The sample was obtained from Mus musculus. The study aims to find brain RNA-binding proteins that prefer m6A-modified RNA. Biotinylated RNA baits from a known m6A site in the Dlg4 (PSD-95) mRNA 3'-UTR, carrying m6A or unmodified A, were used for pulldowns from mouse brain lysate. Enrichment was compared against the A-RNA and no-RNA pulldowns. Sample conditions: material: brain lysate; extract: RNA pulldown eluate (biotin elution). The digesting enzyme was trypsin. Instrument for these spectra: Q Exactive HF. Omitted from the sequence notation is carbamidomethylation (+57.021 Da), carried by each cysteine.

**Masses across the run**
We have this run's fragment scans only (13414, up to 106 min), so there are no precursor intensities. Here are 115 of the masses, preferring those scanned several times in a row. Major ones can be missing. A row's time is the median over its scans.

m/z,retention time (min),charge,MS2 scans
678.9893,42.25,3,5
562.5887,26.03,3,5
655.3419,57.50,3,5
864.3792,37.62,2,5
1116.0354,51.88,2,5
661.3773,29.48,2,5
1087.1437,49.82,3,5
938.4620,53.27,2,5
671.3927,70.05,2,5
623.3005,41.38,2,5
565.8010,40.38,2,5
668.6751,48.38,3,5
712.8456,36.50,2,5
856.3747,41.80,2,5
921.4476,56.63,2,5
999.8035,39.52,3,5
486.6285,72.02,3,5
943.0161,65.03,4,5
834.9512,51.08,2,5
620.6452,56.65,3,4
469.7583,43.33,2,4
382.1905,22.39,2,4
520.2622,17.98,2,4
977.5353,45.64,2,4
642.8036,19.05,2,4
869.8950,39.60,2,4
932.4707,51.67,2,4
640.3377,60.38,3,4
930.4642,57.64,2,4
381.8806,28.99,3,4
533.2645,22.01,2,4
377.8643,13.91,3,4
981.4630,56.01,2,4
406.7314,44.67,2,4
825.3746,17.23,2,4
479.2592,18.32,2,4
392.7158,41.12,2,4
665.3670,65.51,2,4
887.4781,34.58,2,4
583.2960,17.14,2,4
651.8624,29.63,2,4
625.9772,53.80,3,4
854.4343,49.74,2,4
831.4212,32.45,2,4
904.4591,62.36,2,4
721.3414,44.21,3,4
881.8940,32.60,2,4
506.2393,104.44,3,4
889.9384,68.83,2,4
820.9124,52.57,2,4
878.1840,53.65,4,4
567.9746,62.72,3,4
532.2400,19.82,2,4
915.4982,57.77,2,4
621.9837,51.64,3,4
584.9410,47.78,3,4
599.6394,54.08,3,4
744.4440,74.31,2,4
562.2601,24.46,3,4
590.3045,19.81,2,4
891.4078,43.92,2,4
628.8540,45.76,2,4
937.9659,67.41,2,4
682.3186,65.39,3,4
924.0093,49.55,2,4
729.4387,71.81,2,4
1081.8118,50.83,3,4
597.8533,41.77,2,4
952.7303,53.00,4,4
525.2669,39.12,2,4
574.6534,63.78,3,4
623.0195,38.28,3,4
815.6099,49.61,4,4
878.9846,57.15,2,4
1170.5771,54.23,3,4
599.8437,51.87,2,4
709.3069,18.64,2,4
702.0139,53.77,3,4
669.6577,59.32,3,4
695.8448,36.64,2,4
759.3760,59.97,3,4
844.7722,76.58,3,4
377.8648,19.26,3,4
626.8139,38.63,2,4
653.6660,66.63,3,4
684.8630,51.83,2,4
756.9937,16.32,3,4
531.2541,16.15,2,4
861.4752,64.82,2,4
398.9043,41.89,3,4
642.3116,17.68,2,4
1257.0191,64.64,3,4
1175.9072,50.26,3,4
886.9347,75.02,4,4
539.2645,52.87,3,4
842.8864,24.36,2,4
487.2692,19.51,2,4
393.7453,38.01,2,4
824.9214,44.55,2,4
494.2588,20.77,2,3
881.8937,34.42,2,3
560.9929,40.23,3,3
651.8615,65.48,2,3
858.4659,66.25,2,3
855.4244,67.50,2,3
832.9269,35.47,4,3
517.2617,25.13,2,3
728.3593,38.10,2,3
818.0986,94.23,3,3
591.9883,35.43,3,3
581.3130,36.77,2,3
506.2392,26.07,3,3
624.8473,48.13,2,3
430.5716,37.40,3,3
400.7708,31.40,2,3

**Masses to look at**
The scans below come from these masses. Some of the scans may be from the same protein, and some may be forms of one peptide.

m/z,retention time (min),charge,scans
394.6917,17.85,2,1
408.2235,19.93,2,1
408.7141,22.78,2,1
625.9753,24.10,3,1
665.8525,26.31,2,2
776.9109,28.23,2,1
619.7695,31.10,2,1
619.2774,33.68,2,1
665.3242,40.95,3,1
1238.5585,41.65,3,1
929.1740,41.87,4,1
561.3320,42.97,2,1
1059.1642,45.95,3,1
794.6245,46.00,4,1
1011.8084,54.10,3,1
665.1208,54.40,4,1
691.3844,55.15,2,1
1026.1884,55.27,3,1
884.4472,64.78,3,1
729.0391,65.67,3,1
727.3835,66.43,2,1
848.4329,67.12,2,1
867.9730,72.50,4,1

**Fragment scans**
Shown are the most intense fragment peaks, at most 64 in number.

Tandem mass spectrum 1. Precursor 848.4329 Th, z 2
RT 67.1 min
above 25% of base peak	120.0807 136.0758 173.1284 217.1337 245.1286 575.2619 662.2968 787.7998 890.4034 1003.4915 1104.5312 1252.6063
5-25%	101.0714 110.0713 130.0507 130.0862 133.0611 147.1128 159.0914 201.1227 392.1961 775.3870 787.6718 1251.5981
Sequences that fit: {"LSPFFTLDLSPTDDK": "high"}
Source protein: Rho GTPase-activating protein 32 (Arhgap32, Q811P8)
Fragment annotation: 120.08 = F immonium, 130.09 = y_1-NH3, 147.11 = y_1, 173.13 = a_2, 201.12 = b_2, 217.13 = internal PF-CO, 245.13 = internal PF, 392.20 = internal PFF, 575.26 = y_5, 662.30 = y_6, 775.39 = y_7, 890.40 = y_8, 1003.49 = y_9, 1104.53 = y_10, 1251.60 = y_11, 1252.61 = y_11+i

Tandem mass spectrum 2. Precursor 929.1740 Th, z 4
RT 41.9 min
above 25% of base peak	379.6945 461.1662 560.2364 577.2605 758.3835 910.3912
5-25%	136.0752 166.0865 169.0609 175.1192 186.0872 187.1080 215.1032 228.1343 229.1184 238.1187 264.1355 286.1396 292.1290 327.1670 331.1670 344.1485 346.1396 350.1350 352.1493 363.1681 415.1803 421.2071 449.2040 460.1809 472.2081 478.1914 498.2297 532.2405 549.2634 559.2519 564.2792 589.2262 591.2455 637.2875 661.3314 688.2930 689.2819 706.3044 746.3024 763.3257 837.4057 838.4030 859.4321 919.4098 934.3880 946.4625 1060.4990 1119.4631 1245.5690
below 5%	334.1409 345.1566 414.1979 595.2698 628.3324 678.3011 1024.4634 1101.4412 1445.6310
Sequences that fit: {"GQPGSAYDGTGQPSAAYLSM(ox)SQGAVANANSTPPPYER": "high"}
Source protein: RNA-binding protein 14 (Rbm14, Q8C2Q3)
Fragment annotation: 136.08 = Y immonium, 169.06 = b_2-NH3, 175.12 = y_1, 186.09 = b_2, 228.13 = internal GAV, 286.14 = internal STP, 327.17 = internal PSAA, 331.17 = y_5^2, 350.14 = internal AYD, 379.69 = y_6^2, 421.21 = y_7-H2O^2, 498.23 = b_6, 564.28 = y_4, 661.33 = y_5, 758.38 = y_6, 859.43 = y_7, 934.39 = b_10, 946.46 = y_8, 1060.50 = y_9, 1119.46 = b_12, 1245.57 = y_11, 1445.63 = b_16

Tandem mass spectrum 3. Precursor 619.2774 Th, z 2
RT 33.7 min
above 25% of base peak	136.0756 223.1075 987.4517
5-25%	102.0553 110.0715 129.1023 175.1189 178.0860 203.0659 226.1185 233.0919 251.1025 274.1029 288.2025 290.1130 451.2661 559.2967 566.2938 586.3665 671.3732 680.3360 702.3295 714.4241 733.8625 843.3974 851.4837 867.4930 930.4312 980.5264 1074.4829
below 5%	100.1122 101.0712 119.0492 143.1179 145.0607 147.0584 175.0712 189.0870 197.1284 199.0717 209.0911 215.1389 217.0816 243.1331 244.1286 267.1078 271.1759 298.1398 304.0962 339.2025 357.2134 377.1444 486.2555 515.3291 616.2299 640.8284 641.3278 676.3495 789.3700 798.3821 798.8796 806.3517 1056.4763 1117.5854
Sequences that fit: {"YSGSYNDYLR": "very high"}
Source protein: RNA-binding protein 14 (Rbm14, Q8C2Q3)
Fragment annotation: 136.08 = Y immonium, 145.06 = internal SG, 175.12 = y_1, 223.11 = a_2, 233.09 = b_2-H2O, 251.10 = b_2, 271.18 = y_2-NH3, 288.20 = y_2, 290.11 = b_3-H2O, 377.14 = b_4-H2O, 451.27 = y_3, 566.29 = y_4, 680.34 = y_5, 843.40 = y_6, 930.43 = y_7, 987.45 = y_8, 1056.48 = y_9-H2O, 1074.48 = y_9

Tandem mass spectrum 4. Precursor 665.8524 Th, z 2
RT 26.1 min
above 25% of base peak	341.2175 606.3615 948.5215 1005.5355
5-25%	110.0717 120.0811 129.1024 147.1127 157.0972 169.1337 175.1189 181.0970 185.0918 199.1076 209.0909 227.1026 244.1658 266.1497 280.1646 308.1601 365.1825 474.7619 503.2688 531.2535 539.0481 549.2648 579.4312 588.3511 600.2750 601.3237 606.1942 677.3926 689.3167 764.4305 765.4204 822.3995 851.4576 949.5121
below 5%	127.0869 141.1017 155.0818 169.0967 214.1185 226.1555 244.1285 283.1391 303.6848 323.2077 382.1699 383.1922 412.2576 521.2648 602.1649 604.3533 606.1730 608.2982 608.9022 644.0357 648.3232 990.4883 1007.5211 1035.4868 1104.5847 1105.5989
Sequences that fit: {"EPVGPSSAPPAPPK": "very high"}
Source protein: Regulation of nuclear pre-mRNA domain-containing protein 2 (Rprd2, Q6NXI6)
Fragment annotation: 127.09 = internal GP-CO, 129.10 = y_1-H2O, 141.10 = internal AP-CO, 147.11 = y_1, 155.08 = internal GP, 157.10 = internal VG, 169.10 = internal AP, 185.09 = internal PS, 199.11 = a_2, 209.09 = b_2-H2O, 226.16 = y_2-H2O, 227.10 = b_2, 244.17 = y_2, 266.15 = internal APP, 308.16 = b_3-H2O, 323.21 = y_3-H2O, 341.22 = y_3, 365.18 = b_4-H2O, 383.19 = b_4, 412.26 = y_4, 474.76 = y_10^2, 503.27 = y_11^2, 549.26 = b_6-H2O, 606.36 = y_6, 677.39 = y_7, 764.43 = y_8, 822.40 = b_9, 851.46 = y_9, 948.52 = y_10, 990.49 = b_11, 1005.54 = y_11

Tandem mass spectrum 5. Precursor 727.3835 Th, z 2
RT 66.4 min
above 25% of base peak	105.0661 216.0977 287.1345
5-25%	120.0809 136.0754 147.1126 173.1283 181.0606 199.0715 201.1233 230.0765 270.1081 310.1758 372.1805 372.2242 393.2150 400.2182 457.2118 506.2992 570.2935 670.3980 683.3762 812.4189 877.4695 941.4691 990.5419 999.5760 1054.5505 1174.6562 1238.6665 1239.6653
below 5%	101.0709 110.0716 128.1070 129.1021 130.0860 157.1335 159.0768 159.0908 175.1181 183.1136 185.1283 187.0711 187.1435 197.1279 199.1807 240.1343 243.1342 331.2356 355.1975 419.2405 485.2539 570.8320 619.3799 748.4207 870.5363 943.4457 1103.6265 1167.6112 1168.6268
Sequences that fit: {"SQALIEELLM(ox)YK": "very high"}
Source protein: Regulation of nuclear pre-mRNA domain-containing protein 2 (Rprd2, Q6NXI6)
Fragment annotation: 101.07 = Q immonium, 129.10 = y_1-H2O, 130.09 = y_1-NH3, 136.08 = Y immonium, 147.11 = y_1, 157.13 = internal AL-CO, 185.13 = internal AL, 199.07 = b_2-NH3, 216.10 = b_2, 243.13 = internal IE, 270.11 = b_3-NH3, 287.13 = b_3, 310.18 = y_2, 372.22 = a_4, 393.22 = y_3-CH4SO, 400.22 = b_4, 457.21 = y_3, 506.30 = y_4-CH4SO, 570.29 = y_4, 619.38 = y_5-CH4SO, 683.38 = y_5, 748.42 = y_6-CH4SO, 812.42 = y_6, 877.47 = y_7-CH4SO, 941.47 = y_7, 990.54 = y_8-CH4SO, 1054.55 = y_8, 1103.63 = y_9-CH4SO, 1238.67 = y_10

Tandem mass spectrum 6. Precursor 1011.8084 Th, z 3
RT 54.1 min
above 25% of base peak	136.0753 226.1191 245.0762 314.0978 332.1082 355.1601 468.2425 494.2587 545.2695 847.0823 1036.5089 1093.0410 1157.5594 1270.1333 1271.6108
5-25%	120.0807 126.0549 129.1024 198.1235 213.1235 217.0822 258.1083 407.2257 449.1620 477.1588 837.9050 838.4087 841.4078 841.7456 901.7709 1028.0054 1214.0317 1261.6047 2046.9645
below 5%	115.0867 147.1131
Sequences that fit: {"DESYPQELPNSVSTYRPFGLGSDSPYK": "high"}
Source protein: Regulation of nuclear pre-mRNA domain-containing protein 2 (Rprd2, Q6NXI6)
Fragment annotation: 120.08 = F immonium, 129.10 = y_1-H2O, 136.08 = Y immonium, 147.11 = y_1, 198.12 = internal PQ-CO, 217.08 = a_2, 226.12 = internal PQ, 245.08 = b_2, 258.11 = internal QE, 314.10 = b_3-H2O, 332.11 = b_3, 355.16 = internal PQE, 407.23 = y_3, 468.24 = internal PQEL, 477.16 = b_4-H2O, 494.26 = y_4, 837.91 = y_15^2, 838.41 = y_15^2+i, 1028.01 = y_19-NH3^2, 1036.51 = y_19^2, 1093.04 = y_20^2, 1157.56 = y_21^2, 1261.60 = y_23-NH3^2, 1270.13 = y_23^2

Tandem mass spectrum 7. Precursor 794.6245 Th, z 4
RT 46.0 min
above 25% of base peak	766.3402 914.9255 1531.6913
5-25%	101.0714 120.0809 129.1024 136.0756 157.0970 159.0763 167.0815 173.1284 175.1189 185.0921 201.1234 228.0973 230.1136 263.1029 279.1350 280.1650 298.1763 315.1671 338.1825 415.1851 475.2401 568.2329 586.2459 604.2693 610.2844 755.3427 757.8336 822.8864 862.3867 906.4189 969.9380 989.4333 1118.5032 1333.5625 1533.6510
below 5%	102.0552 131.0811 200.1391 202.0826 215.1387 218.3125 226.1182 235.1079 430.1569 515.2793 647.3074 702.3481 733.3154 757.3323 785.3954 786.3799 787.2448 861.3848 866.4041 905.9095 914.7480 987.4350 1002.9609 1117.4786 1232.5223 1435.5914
Sequences that fit: {"GTSSDGVSLSNLTQPSLPTTDQQQEEHYR": "very high"}
Source protein: Regulation of nuclear pre-mRNA domain-containing protein 2 (Rprd2, Q6NXI6)
Fragment annotation: 101.07 = Q immonium, 102.06 = E immonium, 129.10 = internal GV-CO, 131.08 = a_2, 136.08 = Y immonium, 157.10 = internal GV, 159.08 = b_2, 167.08 = internal PS-H2O, 173.13 = internal SL-CO, 175.12 = y_1, 185.09 = internal PS, 201.12 = internal SL, 202.08 = internal SN, 215.14 = internal LT, 226.12 = internal QP, 228.10 = b_3-H2O, 230.11 = internal TQ, 280.17 = internal PSL-H2O, 298.18 = internal PSL, 315.17 = internal LSN, 338.18 = y_2, 415.19 = internal PTTD, 430.16 = b_5-H2O, 475.24 = y_3, 586.25 = b_7-H2O, 604.27 = b_7, 610.28 = y_15^3, 733.32 = y_5, 757.33 = y_12-H2O^2, 757.83 = y_12-NH3^2, 766.34 = y_12^2, 822.89 = y_13^2, 861.38 = y_6, 866.40 = y_14^2, 905.91 = y_15-H2O^2, 906.42 = y_15-NH3^2, 914.93 = y_15^2, 969.94 = y_16-H2O^2, 987.44 = b_11-H2O, 989.43 = y_7, 1232.52 = y_9, 1333.56 = y_10, 1531.69 = y_12

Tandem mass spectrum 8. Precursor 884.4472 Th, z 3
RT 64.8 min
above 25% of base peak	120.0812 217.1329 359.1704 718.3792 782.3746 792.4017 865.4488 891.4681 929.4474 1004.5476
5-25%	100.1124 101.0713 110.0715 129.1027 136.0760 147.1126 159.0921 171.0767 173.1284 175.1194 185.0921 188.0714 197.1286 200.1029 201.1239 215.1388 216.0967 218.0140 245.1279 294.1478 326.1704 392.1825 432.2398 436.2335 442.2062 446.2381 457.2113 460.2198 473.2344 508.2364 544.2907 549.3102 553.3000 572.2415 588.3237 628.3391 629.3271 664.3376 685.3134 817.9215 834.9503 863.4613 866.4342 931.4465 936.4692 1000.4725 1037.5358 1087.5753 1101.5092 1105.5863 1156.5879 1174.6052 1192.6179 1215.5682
Sequences that fit: {"AQVHLDQVITSPFNTAFPLDYM(ox)K": "very high"}
Source protein: Ankyrin-2 (Ank2, Q8C8R3)
Fragment annotation: 101.07 = Q immonium, 110.07 = H immonium, 120.08 = F immonium, 129.10 = y_1-H2O, 136.08 = Y immonium, 147.11 = y_1, 185.09 = internal SP, 197.13 = internal IT-H2O, 200.10 = b_2, 215.14 = internal IT, 216.10 = internal NT, 217.13 = internal PF-CO, 245.13 = internal PF, 294.15 = y_2, 326.17 = internal PLD, 359.17 = internal PFN, 392.18 = internal LDY, 436.23 = b_4, 446.24 = b_8^2, 457.21 = y_3, 460.22 = internal PFNT, 508.24 = y_4-CH4SO, 544.29 = b_10-H2O^2, 549.31 = b_5, 553.30 = b_10^2, 572.24 = y_4, 664.34 = b_6, 685.31 = y_5, 718.38 = y_6-CH4SO, 782.37 = y_6, 792.40 = b_7, 817.92 = b_15-NH3^2, 865.45 = y_7-CH4SO, 891.47 = b_8, 929.45 = y_7, 1000.47 = y_8, 1004.55 = b_9, 1037.54 = y_9-CH4SO, 1087.58 = b_10-H2O, 1101.51 = y_9, 1105.59 = b_10, 1174.61 = b_11-H2O, 1192.62 = b_11, 1215.57 = y_10

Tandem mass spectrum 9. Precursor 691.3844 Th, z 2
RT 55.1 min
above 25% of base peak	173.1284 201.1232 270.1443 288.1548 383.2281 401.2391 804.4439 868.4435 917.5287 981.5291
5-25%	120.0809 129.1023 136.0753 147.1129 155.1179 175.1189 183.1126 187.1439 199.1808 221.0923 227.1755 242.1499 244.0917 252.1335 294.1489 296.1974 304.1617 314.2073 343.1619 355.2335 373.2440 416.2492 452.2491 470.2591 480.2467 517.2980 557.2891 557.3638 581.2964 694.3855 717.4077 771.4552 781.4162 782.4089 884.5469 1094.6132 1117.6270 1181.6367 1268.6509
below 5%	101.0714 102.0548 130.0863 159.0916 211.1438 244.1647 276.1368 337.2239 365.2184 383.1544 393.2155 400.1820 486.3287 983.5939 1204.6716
Sequences that fit: {"ISSILSSLTSVM(ox)K": "very high"}
Source protein: Regulation of nuclear pre-mRNA domain-containing protein 2 (Rprd2, Q6NXI6)
Fragment annotation: 129.10 = y_1-H2O, 130.09 = y_1-NH3, 147.11 = y_1, 173.13 = a_2, 183.11 = b_2-H2O, 199.18 = internal IL-CO, 201.12 = b_2, 227.18 = internal IL, 270.14 = b_3-H2O, 276.14 = y_2-H2O, 288.15 = b_3, 294.15 = y_2, 296.20 = internal SIL-H2O, 314.21 = internal SIL, 373.24 = a_4, 383.23 = b_4-H2O, 393.22 = y_3, 401.24 = b_4, 416.25 = y_4-CH4SO, 480.25 = y_4, 517.30 = y_5-CH4SO, 581.30 = y_5, 694.39 = y_6, 781.42 = y_7, 804.44 = y_8-CH4SO, 868.44 = y_8, 917.53 = y_9-CH4SO, 981.53 = y_9, 1094.61 = y_10, 1181.64 = y_11, 1204.67 = y_12-CH4SO

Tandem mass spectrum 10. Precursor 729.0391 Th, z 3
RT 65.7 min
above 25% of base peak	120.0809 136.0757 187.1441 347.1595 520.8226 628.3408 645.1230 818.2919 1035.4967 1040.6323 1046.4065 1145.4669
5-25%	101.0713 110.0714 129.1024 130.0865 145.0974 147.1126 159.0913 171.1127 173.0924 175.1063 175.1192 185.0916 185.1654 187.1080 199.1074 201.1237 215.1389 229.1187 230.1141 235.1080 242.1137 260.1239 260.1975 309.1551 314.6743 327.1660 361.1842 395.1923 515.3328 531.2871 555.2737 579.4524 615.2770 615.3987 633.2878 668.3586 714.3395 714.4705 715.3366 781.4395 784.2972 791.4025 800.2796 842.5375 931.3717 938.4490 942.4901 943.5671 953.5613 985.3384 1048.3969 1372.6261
Sequences that fit: {"DFSHDDTLDVPTQVELLIK": "very high"}
Source protein: Serine/threonine-protein kinase mTOR (Mtor, Q9JLN9)
Fragment annotation: 101.07 = Q immonium, 110.07 = H immonium, 120.08 = F immonium, 129.10 = y_1-H2O, 130.09 = y_1-NH3, 147.11 = y_1, 187.14 = y_3^2, 235.11 = a_2, 260.20 = y_2, 309.16 = internal PTQ-H2O, 327.17 = internal PTQ, 520.82 = y_9^2, 555.27 = internal PTQVE, 615.40 = y_5, 668.36 = internal PTQVEL, 714.47 = y_6, 800.28 = b_7-H2O, 818.29 = b_7, 842.54 = y_7, 931.37 = b_8, 943.57 = y_8, 1040.63 = y_9, 1046.41 = b_9, 1145.47 = b_10

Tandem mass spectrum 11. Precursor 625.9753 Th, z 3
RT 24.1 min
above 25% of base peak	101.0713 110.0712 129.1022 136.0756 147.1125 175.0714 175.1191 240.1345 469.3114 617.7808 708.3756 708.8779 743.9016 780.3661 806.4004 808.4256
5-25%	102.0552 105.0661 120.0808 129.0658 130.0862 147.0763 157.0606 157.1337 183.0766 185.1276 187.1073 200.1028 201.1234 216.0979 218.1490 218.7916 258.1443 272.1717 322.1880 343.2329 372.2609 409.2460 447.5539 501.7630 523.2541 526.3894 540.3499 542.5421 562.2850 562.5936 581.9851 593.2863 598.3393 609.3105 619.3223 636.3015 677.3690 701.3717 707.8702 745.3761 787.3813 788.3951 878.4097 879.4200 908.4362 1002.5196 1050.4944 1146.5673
Sequences that fit: {"SSQGDALASGPVETGPM(ox)KK": "high"}
Source protein: Serine/threonine-protein kinase mTOR (Mtor, Q9JLN9)
Fragment annotation: 101.07 = Q immonium, 102.06 = E immonium, 129.10 = y_1-H2O, 130.09 = y_1-NH3, 147.08 = a_2, 147.11 = y_1, 157.06 = b_2-H2O, 175.07 = b_2, 501.76 = y_9^2, 609.31 = y_12^2, 677.37 = y_6, 701.37 = y_14^2, 788.40 = y_7-H2O, 806.40 = y_7, 1002.52 = y_9, 1146.57 = y_11

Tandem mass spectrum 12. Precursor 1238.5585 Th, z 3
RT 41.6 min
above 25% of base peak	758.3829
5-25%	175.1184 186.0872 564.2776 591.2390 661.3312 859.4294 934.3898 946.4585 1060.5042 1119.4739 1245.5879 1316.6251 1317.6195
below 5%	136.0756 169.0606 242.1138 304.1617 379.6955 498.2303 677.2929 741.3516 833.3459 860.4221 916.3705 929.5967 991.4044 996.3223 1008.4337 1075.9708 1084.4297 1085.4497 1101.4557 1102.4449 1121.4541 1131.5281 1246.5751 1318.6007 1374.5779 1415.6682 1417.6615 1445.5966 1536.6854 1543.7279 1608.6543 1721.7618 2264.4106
Same neutral mass as scan 2, at another charge and at about the same time. The peaks in common include that scan's y_4, y_5, y_6, y_6^2, y_7, y_8, y_9 and y_11.
Sequences that fit: {"GQPGSAYDGTGQPSAAYLSM(ox)SQGAVANANSTPPPYER": "very high"}
Source protein: RNA-binding protein 14 (Rbm14, Q8C2Q3)
Fragment annotation: 136.08 = Y immonium, 169.06 = b_2-NH3, 175.12 = y_1, 186.09 = b_2, 242.11 = internal PGS, 304.16 = y_2, 379.70 = y_6^2, 498.23 = b_6, 564.28 = y_4, 591.24 = internal PGSAYD, 661.33 = y_5, 741.35 = y_6-NH3, 758.38 = y_6, 833.35 = b_9, 859.43 = y_7, 916.37 = b_10-H2O, 934.39 = b_10, 946.46 = y_8, 991.40 = b_11, 1060.50 = y_9, 1101.46 = b_12-H2O, 1102.44 = b_12-NH3, 1119.47 = b_12, 1131.53 = y_10, 1245.59 = y_11, 1316.63 = y_12, 1317.62 = y_12+i, 1374.58 = b_15, 1415.67 = y_13, 1543.73 = y_15, 1721.76 = b_18

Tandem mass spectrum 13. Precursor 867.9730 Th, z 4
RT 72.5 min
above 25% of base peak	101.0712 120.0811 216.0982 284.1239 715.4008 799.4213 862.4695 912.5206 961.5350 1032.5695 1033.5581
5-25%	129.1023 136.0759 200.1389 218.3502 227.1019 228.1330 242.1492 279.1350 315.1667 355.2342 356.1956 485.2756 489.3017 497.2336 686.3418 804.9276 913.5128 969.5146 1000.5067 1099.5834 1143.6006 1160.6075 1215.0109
Sequences that fit: {"IKQDSNLIGPEGGVLSSTVVSQVQAVFPEGALTK": "high"}
Source protein: Ankyrin-2 (Ank2, Q8C8R3)
Fragment annotation: 101.07 = Q immonium, 120.08 = F immonium, 129.10 = y_1-H2O, 200.14 = internal NL-CO, 216.10 = internal SQ, 227.10 = internal PE, 228.13 = internal NL, 242.15 = internal GAL, 284.12 = internal GPE, 315.17 = internal SNL, 485.28 = b_4, 489.30 = y_5, 686.34 = b_6, 715.40 = y_7, 799.42 = b_7, 804.93 = b_16^2, 862.47 = y_8, 912.52 = b_8, 961.54 = y_9, 1032.57 = y_10, 1143.60 = y_11-NH3

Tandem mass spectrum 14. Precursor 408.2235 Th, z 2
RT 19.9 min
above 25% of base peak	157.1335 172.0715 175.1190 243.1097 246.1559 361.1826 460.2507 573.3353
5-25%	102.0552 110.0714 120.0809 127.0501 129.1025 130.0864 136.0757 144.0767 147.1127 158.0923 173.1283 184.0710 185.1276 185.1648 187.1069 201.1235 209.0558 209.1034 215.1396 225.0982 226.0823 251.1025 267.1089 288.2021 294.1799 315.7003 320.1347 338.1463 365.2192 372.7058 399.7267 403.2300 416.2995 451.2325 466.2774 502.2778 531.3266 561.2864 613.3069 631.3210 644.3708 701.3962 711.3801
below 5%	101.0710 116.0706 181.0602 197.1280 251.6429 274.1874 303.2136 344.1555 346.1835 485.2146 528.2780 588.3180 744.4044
Sequences that fit: {"NGALVDAR": "very high"}
Source protein: Ankyrin-2 (Ank2, Q8C8R3)
Fragment annotation: 144.08 = a_2, 157.13 = internal AL-CO, 158.09 = y_1-NH3, 172.07 = b_2, 175.12 = y_1, 185.13 = internal AL, 225.10 = b_3-H2O, 226.08 = b_3-NH3, 243.11 = b_3, 246.16 = y_2, 344.16 = y_3-NH3, 361.18 = y_3, 460.25 = y_4, 573.34 = y_5, 644.37 = y_6, 701.40 = y_7

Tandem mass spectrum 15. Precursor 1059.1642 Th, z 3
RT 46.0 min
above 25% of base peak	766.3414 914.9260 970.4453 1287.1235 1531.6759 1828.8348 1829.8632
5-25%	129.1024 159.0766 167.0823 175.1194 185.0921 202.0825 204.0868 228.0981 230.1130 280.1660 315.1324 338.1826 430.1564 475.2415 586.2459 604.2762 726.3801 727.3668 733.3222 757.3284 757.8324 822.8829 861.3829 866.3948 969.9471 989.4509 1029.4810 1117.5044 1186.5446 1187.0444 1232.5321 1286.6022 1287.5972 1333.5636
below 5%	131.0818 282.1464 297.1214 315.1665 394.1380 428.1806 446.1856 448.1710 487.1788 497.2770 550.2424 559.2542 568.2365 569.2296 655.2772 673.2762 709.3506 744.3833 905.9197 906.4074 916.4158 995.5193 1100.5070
The same neutral mass as scan 7, at another charge and at about the same time. The peaks in common include scan 7's y_7, y_9, y_10, y_12, y_12^2, y_13^2, y_14^2 and y_15^2.
Sequences that fit: {"GTSSDGVSLSNLTQPSLPTTDQQQEEHYR": "very high"}
Source protein: Regulation of nuclear pre-mRNA domain-containing protein 2 (Rprd2, Q6NXI6)
Fragment annotation: 131.08 = a_2, 159.08 = b_2, 167.08 = internal PS-H2O, 175.12 = y_1, 185.09 = internal PS, 202.08 = internal SN, 228.10 = b_3-H2O, 230.11 = internal TQ, 315.13 = b_4-H2O, 315.17 = internal LSN, 338.18 = y_2, 430.16 = b_5-H2O, 446.19 = internal TTDQ, 448.17 = b_5, 475.24 = y_3, 487.18 = b_6-H2O, 550.24 = y_8-H2O^2, 559.25 = y_8^2, 586.25 = b_7-H2O, 604.28 = y_4, 673.28 = b_8-H2O, 733.32 = y_5, 757.33 = y_12-H2O^2, 757.83 = y_12-NH3^2, 766.34 = y_12^2, 822.88 = y_13^2, 861.38 = y_6, 866.39 = y_14^2, 905.92 = y_15-H2O^2, 906.41 = y_15-NH3^2, 914.93 = y_15^2, 969.95 = y_16-H2O^2, 970.45 = y_16-NH3^2, 989.45 = y_7, 1029.48 = y_17^2, 1100.51 = b_12-H2O, 1117.50 = y_8, 1186.54 = y_20^2, 1187.04 = y_20^2+i, 1232.53 = y_9, 1286.60 = y_22^2, 1333.56 = y_10, 1531.68 = y_12, 1828.83 = y_15

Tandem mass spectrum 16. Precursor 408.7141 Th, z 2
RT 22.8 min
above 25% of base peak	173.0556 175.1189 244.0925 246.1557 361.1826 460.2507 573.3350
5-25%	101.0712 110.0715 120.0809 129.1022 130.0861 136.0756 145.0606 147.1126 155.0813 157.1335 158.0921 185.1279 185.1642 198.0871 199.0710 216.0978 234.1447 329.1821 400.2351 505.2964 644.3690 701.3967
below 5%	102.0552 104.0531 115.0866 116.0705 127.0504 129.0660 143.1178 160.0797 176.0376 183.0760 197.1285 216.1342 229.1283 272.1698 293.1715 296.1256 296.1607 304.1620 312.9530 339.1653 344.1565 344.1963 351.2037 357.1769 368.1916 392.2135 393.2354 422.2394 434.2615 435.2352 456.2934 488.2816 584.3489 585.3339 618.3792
Against scan 14, the neutral mass is about 0.98 Da heavier. Shared peaks include that scan's y_1, y_2, y_3, y_4, y_5, y_6 and y_7. Shifted by that mass: scan 14's b_2 to 173.06, b_3 to 244.09.
Sequences that fit: {"N(deam)GALVDAR": "very high"}
Source protein: Ankyrin-2 (Ank2, Q8C8R3)
Fragment annotation: 101.07 = internal GA-CO, 129.07 = internal GA, 145.06 = a_2, 157.13 = internal AL-CO, 158.09 = y_1-NH3, 173.06 = b_2, 175.12 = y_1, 185.13 = internal AL, 216.10 = a_3, 229.13 = y_2-NH3, 244.09 = b_3, 246.16 = y_2, 329.18 = a_4, 339.17 = b_4-H2O, 344.16 = y_3-NH3, 351.20 = y_7^2, 357.18 = b_4, 361.18 = y_3, 460.25 = y_4, 573.34 = y_5, 644.37 = y_6, 701.40 = y_7

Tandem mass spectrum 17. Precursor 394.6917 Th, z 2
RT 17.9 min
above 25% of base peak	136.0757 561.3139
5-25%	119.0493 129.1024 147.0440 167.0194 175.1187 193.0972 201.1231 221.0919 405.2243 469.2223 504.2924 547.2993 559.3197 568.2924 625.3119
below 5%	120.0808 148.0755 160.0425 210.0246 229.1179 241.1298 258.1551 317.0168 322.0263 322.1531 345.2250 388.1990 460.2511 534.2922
Sequences that fit: no confident match

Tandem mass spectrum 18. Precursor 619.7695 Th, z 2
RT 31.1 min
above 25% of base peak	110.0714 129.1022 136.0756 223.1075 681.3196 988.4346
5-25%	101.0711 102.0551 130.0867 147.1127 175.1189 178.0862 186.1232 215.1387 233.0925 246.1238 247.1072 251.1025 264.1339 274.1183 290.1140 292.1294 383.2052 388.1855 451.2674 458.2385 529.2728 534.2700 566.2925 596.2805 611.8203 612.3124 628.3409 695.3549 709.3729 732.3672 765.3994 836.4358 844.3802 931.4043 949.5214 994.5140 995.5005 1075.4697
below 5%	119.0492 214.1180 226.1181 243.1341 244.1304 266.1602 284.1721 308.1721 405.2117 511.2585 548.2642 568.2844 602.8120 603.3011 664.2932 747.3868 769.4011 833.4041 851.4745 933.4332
Against scan 3, this peptide measures about 0.98 Da heavier. Recurring here: that scan's b_2, y_1, y_3 and y_4. Moved by the same mass: scan 3's y_5 to 681.32, y_6 to 844.38, y_8 to 988.43, y_9 to 1075.47.
Sequences that fit: {"YSGSYN(deam)DYLR": "very high"}
Source protein: RNA-binding protein 14 (Rbm14, Q8C2Q3)
Fragment annotation: 136.08 = Y immonium, 175.12 = y_1, 223.11 = a_2, 233.09 = b_2-H2O, 251.10 = b_2, 290.11 = b_3-H2O, 451.27 = y_3, 566.29 = y_4, 664.29 = y_5-NH3, 681.32 = y_5, 844.38 = y_6, 988.43 = y_8, 1075.47 = y_9

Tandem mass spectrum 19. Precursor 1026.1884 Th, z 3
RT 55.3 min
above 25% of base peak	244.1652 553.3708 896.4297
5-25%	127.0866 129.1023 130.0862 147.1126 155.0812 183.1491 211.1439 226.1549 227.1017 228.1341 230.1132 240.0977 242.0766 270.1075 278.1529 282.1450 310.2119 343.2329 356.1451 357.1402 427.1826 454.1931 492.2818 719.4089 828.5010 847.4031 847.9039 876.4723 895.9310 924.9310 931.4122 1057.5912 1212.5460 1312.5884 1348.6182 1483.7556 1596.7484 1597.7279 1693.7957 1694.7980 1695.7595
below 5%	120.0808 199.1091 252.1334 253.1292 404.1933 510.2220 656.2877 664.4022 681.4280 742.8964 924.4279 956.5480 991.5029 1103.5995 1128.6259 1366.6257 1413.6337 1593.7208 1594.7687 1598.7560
Sequences that fit: {"VQPPSPLPSSIDSNSSPEEATQFQPIVPK": "high"}
Source protein: Ankyrin-2 (Ank2, Q8C8R3)
Fragment annotation: 120.08 = F immonium, 129.10 = y_1-H2O, 130.09 = y_1-NH3, 147.11 = y_1, 226.15 = y_2-H2O, 228.13 = b_2, 244.17 = y_2, 282.15 = internal PPS, 310.21 = internal PIV, 343.23 = y_3, 356.15 = internal PEE, 404.19 = internal QFQ, 427.18 = internal PEEA, 492.28 = internal PPSPL, 553.37 = y_5, 656.29 = internal PEEATQ, 664.40 = y_6-NH3, 681.43 = y_6, 719.41 = b_7, 828.50 = y_7, 956.55 = y_8, 1057.59 = y_9, 1103.60 = b_11, 1128.63 = y_10, 1483.76 = y_13
Apparently also in the isolation window: DSGPPPSTVSEAEFEEIMK (2+, m/z 1025.47): 278.15 = y_2, 357.14 = b_4, 454.19 = b_5, 1212.55 = y_10, 1596.75 = y_14, 1693.80 = y_15

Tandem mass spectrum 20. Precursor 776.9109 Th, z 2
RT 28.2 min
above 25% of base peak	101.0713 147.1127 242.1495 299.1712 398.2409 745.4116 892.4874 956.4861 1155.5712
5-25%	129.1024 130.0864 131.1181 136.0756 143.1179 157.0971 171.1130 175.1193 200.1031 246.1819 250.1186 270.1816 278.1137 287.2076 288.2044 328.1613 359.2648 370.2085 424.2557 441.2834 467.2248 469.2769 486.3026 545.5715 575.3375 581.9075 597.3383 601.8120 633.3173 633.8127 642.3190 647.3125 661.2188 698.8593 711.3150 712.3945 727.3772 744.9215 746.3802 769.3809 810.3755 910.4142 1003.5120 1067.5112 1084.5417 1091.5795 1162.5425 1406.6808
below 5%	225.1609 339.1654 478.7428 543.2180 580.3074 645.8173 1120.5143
Sequences that fit: {"VGLQAQPM(ox)HSELVK": "very high"}
Source protein: Ankyrin-2 (Ank2, Q8C8R3)
Fragment annotation: 101.07 = Q immonium, 129.10 = a_2, 130.09 = y_1-NH3, 143.12 = internal GL-CO, 147.11 = y_1, 157.10 = b_2, 171.11 = internal GL, 200.10 = internal QA, 242.15 = internal LQ, 246.18 = y_2, 270.18 = b_3, 299.17 = internal GLQ, 328.16 = internal QAQ, 359.26 = y_3, 370.21 = internal GLQA, 398.24 = b_4, 441.28 = a_5, 467.22 = internal HSEL, 469.28 = b_5, 478.74 = y_8^2, 575.34 = y_5, 580.31 = b_6-NH3, 597.34 = b_6, 633.32 = y_11-H2O^2, 633.81 = y_11-NH3^2, 642.32 = y_11^2, 645.82 = b_12-NH3^2, 698.86 = y_12^2, 711.32 = internal PM(ox)HSEL, 712.39 = y_6, 727.38 = y_13^2, 892.49 = y_8-CH4SO, 956.49 = y_8, 1067.51 = y_9-NH3, 1084.54 = y_9, 1091.58 = y_10-CH4SO, 1155.57 = y_10

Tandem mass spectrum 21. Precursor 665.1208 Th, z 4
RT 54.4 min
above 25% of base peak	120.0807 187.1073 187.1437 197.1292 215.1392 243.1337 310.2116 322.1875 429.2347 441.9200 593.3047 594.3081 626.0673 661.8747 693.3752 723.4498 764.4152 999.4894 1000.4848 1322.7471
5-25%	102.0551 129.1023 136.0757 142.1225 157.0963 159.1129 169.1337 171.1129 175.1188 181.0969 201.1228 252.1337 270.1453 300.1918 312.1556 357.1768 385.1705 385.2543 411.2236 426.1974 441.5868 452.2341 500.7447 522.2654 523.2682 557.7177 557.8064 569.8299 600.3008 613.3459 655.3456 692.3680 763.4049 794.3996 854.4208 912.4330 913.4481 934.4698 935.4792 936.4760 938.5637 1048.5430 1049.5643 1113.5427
Sequences that fit: {"SVIEIPTAPVDNVPSAESKPQIPIR": "high"}
Source protein: Ankyrin-2 (Ank2, Q8C8R3)
Fragment annotation: 102.06 = E immonium, 159.11 = a_2, 175.12 = y_1, 187.11 = b_2, 252.13 = internal PTA-H2O, 270.15 = internal PTA, 300.19 = b_3, 312.16 = internal PVD, 385.17 = internal PSAE, 385.25 = y_3, 411.22 = b_4-H2O, 426.20 = internal PVDN, 429.23 = b_4, 441.59 = y_12^3, 569.83 = y_10^2, 600.30 = internal PSAESK, 613.35 = y_11^2, 661.87 = y_12^2, 723.45 = y_6, 938.56 = y_8, 1049.56 = y_20-H2O^2, 1322.75 = y_12

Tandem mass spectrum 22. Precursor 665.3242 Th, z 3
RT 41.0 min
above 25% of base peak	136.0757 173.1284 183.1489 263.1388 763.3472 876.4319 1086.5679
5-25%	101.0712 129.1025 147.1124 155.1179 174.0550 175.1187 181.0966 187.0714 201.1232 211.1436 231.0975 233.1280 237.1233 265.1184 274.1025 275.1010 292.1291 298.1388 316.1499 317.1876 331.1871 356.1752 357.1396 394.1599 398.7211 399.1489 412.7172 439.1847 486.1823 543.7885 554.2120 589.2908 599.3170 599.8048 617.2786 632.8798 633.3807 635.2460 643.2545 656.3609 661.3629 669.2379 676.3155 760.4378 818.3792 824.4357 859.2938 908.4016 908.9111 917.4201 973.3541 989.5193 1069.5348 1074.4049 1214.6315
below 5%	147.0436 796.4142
Sequences that fit: {"LSDATEYQPILSSYNHR": "very high"}
Source protein: Regulation of nuclear pre-mRNA domain-containing protein 2 (Rprd2, Q6NXI6)
Fragment annotation: 101.07 = Q immonium, 136.08 = Y immonium, 173.13 = a_2, 175.12 = y_1, 183.15 = internal PI-CO, 187.07 = internal DA, 201.12 = b_2, 211.14 = internal PI, 231.10 = internal TE, 274.10 = internal SDA, 292.13 = internal YQ, 298.14 = b_3-H2O, 316.15 = b_3, 394.16 = internal TEY, 543.79 = y_9^2, 617.28 = b_6, 676.32 = y_5, 763.35 = y_6, 876.43 = y_7, 908.40 = b_8, 989.52 = y_8, 1069.53 = y_9-NH3, 1086.57 = y_9, 1214.63 = y_10

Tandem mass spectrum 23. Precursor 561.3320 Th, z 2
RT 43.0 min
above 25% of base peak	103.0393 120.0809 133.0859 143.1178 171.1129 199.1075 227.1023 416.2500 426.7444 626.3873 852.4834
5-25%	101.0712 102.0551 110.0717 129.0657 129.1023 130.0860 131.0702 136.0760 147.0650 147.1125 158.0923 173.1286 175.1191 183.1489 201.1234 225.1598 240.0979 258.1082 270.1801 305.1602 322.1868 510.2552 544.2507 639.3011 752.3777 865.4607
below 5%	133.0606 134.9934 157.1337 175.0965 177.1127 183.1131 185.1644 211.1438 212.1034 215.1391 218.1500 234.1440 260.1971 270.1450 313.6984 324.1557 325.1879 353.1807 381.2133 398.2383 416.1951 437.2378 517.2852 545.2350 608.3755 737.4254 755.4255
Sequences that fit: {"GLVPEPLPTAK": "very high"}
Source protein: Ankyrin-2 (Ank2, Q8C8R3)
Fragment annotation: 102.06 = E immonium, 129.10 = y_1-H2O, 130.09 = y_1-NH3, 143.12 = a_2, 147.11 = y_1, 171.11 = b_2, 201.12 = y_2-NH3, 218.15 = y_2, 270.15 = internal PTA, 270.18 = b_3, 313.70 = y_6^2, 324.16 = internal PEP, 398.24 = y_4-H2O, 416.25 = y_4, 426.74 = y_8^2, 437.24 = internal PEPL, 608.38 = y_6-H2O, 626.39 = y_6, 737.43 = y_7-H2O, 755.43 = y_7, 852.48 = y_8

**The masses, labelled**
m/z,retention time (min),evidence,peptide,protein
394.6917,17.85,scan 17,not assigned,-
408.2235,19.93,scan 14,NGALVDAR,Ank2
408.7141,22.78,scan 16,N(deam)GALVDAR,Ank2
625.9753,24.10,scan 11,SSQGDALASGPVETGPM(ox)KK,Mtor
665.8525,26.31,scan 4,EPVGPSSAPPAPPK,Rprd2
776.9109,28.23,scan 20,VGLQAQPM(ox)HSELVK,Ank2
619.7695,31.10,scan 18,YSGSYN(deam)DYLR,Rbm14
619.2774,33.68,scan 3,YSGSYNDYLR,Rbm14
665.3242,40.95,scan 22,LSDATEYQPILSSYNHR,Rprd2
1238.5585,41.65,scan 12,GQPGSAYDGTGQPSAAYLSM(ox)SQGAVANANSTPPPYER,Rbm14
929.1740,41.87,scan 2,GQPGSAYDGTGQPSAAYLSM(ox)SQGAVANANSTPPPYER,Rbm14
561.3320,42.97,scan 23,GLVPEPLPTAK,Ank2
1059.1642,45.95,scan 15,GTSSDGVSLSNLTQPSLPTTDQQQEEHYR,Rprd2
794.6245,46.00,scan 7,GTSSDGVSLSNLTQPSLPTTDQQQEEHYR,Rprd2
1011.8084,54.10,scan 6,DESYPQELPNSVSTYRPFGLGSDSPYK,Rprd2
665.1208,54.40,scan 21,SVIEIPTAPVDNVPSAESKPQIPIR,Ank2
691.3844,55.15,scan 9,ISSILSSLTSVM(ox)K,Rprd2
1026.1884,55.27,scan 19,VQPPSPLPSSIDSNSSPEEATQFQPIVPK,Ank2
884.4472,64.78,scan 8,AQVHLDQVITSPFNTAFPLDYM(ox)K,Ank2
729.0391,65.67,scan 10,DFSHDDTLDVPTQVELLIK,Mtor
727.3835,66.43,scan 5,SQALIEELLM(ox)YK,Rprd2
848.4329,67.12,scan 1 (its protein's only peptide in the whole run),LSPFFTLDLSPTDDK,Arhgap32 (rests on one peptide)
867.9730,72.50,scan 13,IKQDSNLIGPEGGVLSSTVVSQVQAVFPEGALTK,Ank2

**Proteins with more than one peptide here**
- Scans 2, 3, 12 and 18: 2 peptides of RNA-binding protein 14 (Rbm14, Q8C2Q3). These scans cover residues 542-578 and 648-657 of its 669 residues.
- Scans 4, 5, 6, 7, 9, 15 and 22: 6 peptides of Regulation of nuclear pre-mRNA domain-containing protein 2 (Rprd2, Q6NXI6). These scans cover residues 208-219, 475-487, 794-820, 882-898, 1052-1080 and 1226-1239 of its 1469 residues.
- Scans 8, 13, 14, 16, 19, 20, 21 and 23: 7 peptides of Ankyrin-2 (Ank2, Q8C8R3). These scans cover residues 486-493, 1124-1157, 1161-1174, 1709-1719, 2125-2147, 2649-2677 and 3236-3260 of its 3898 residues.
- Scans 10 and 11: 2 peptides of Serine/threonine-protein kinase mTOR (Mtor, Q9JLN9). These scans cover residues 1239-1257 and 2512-2530 of its 2549 residues.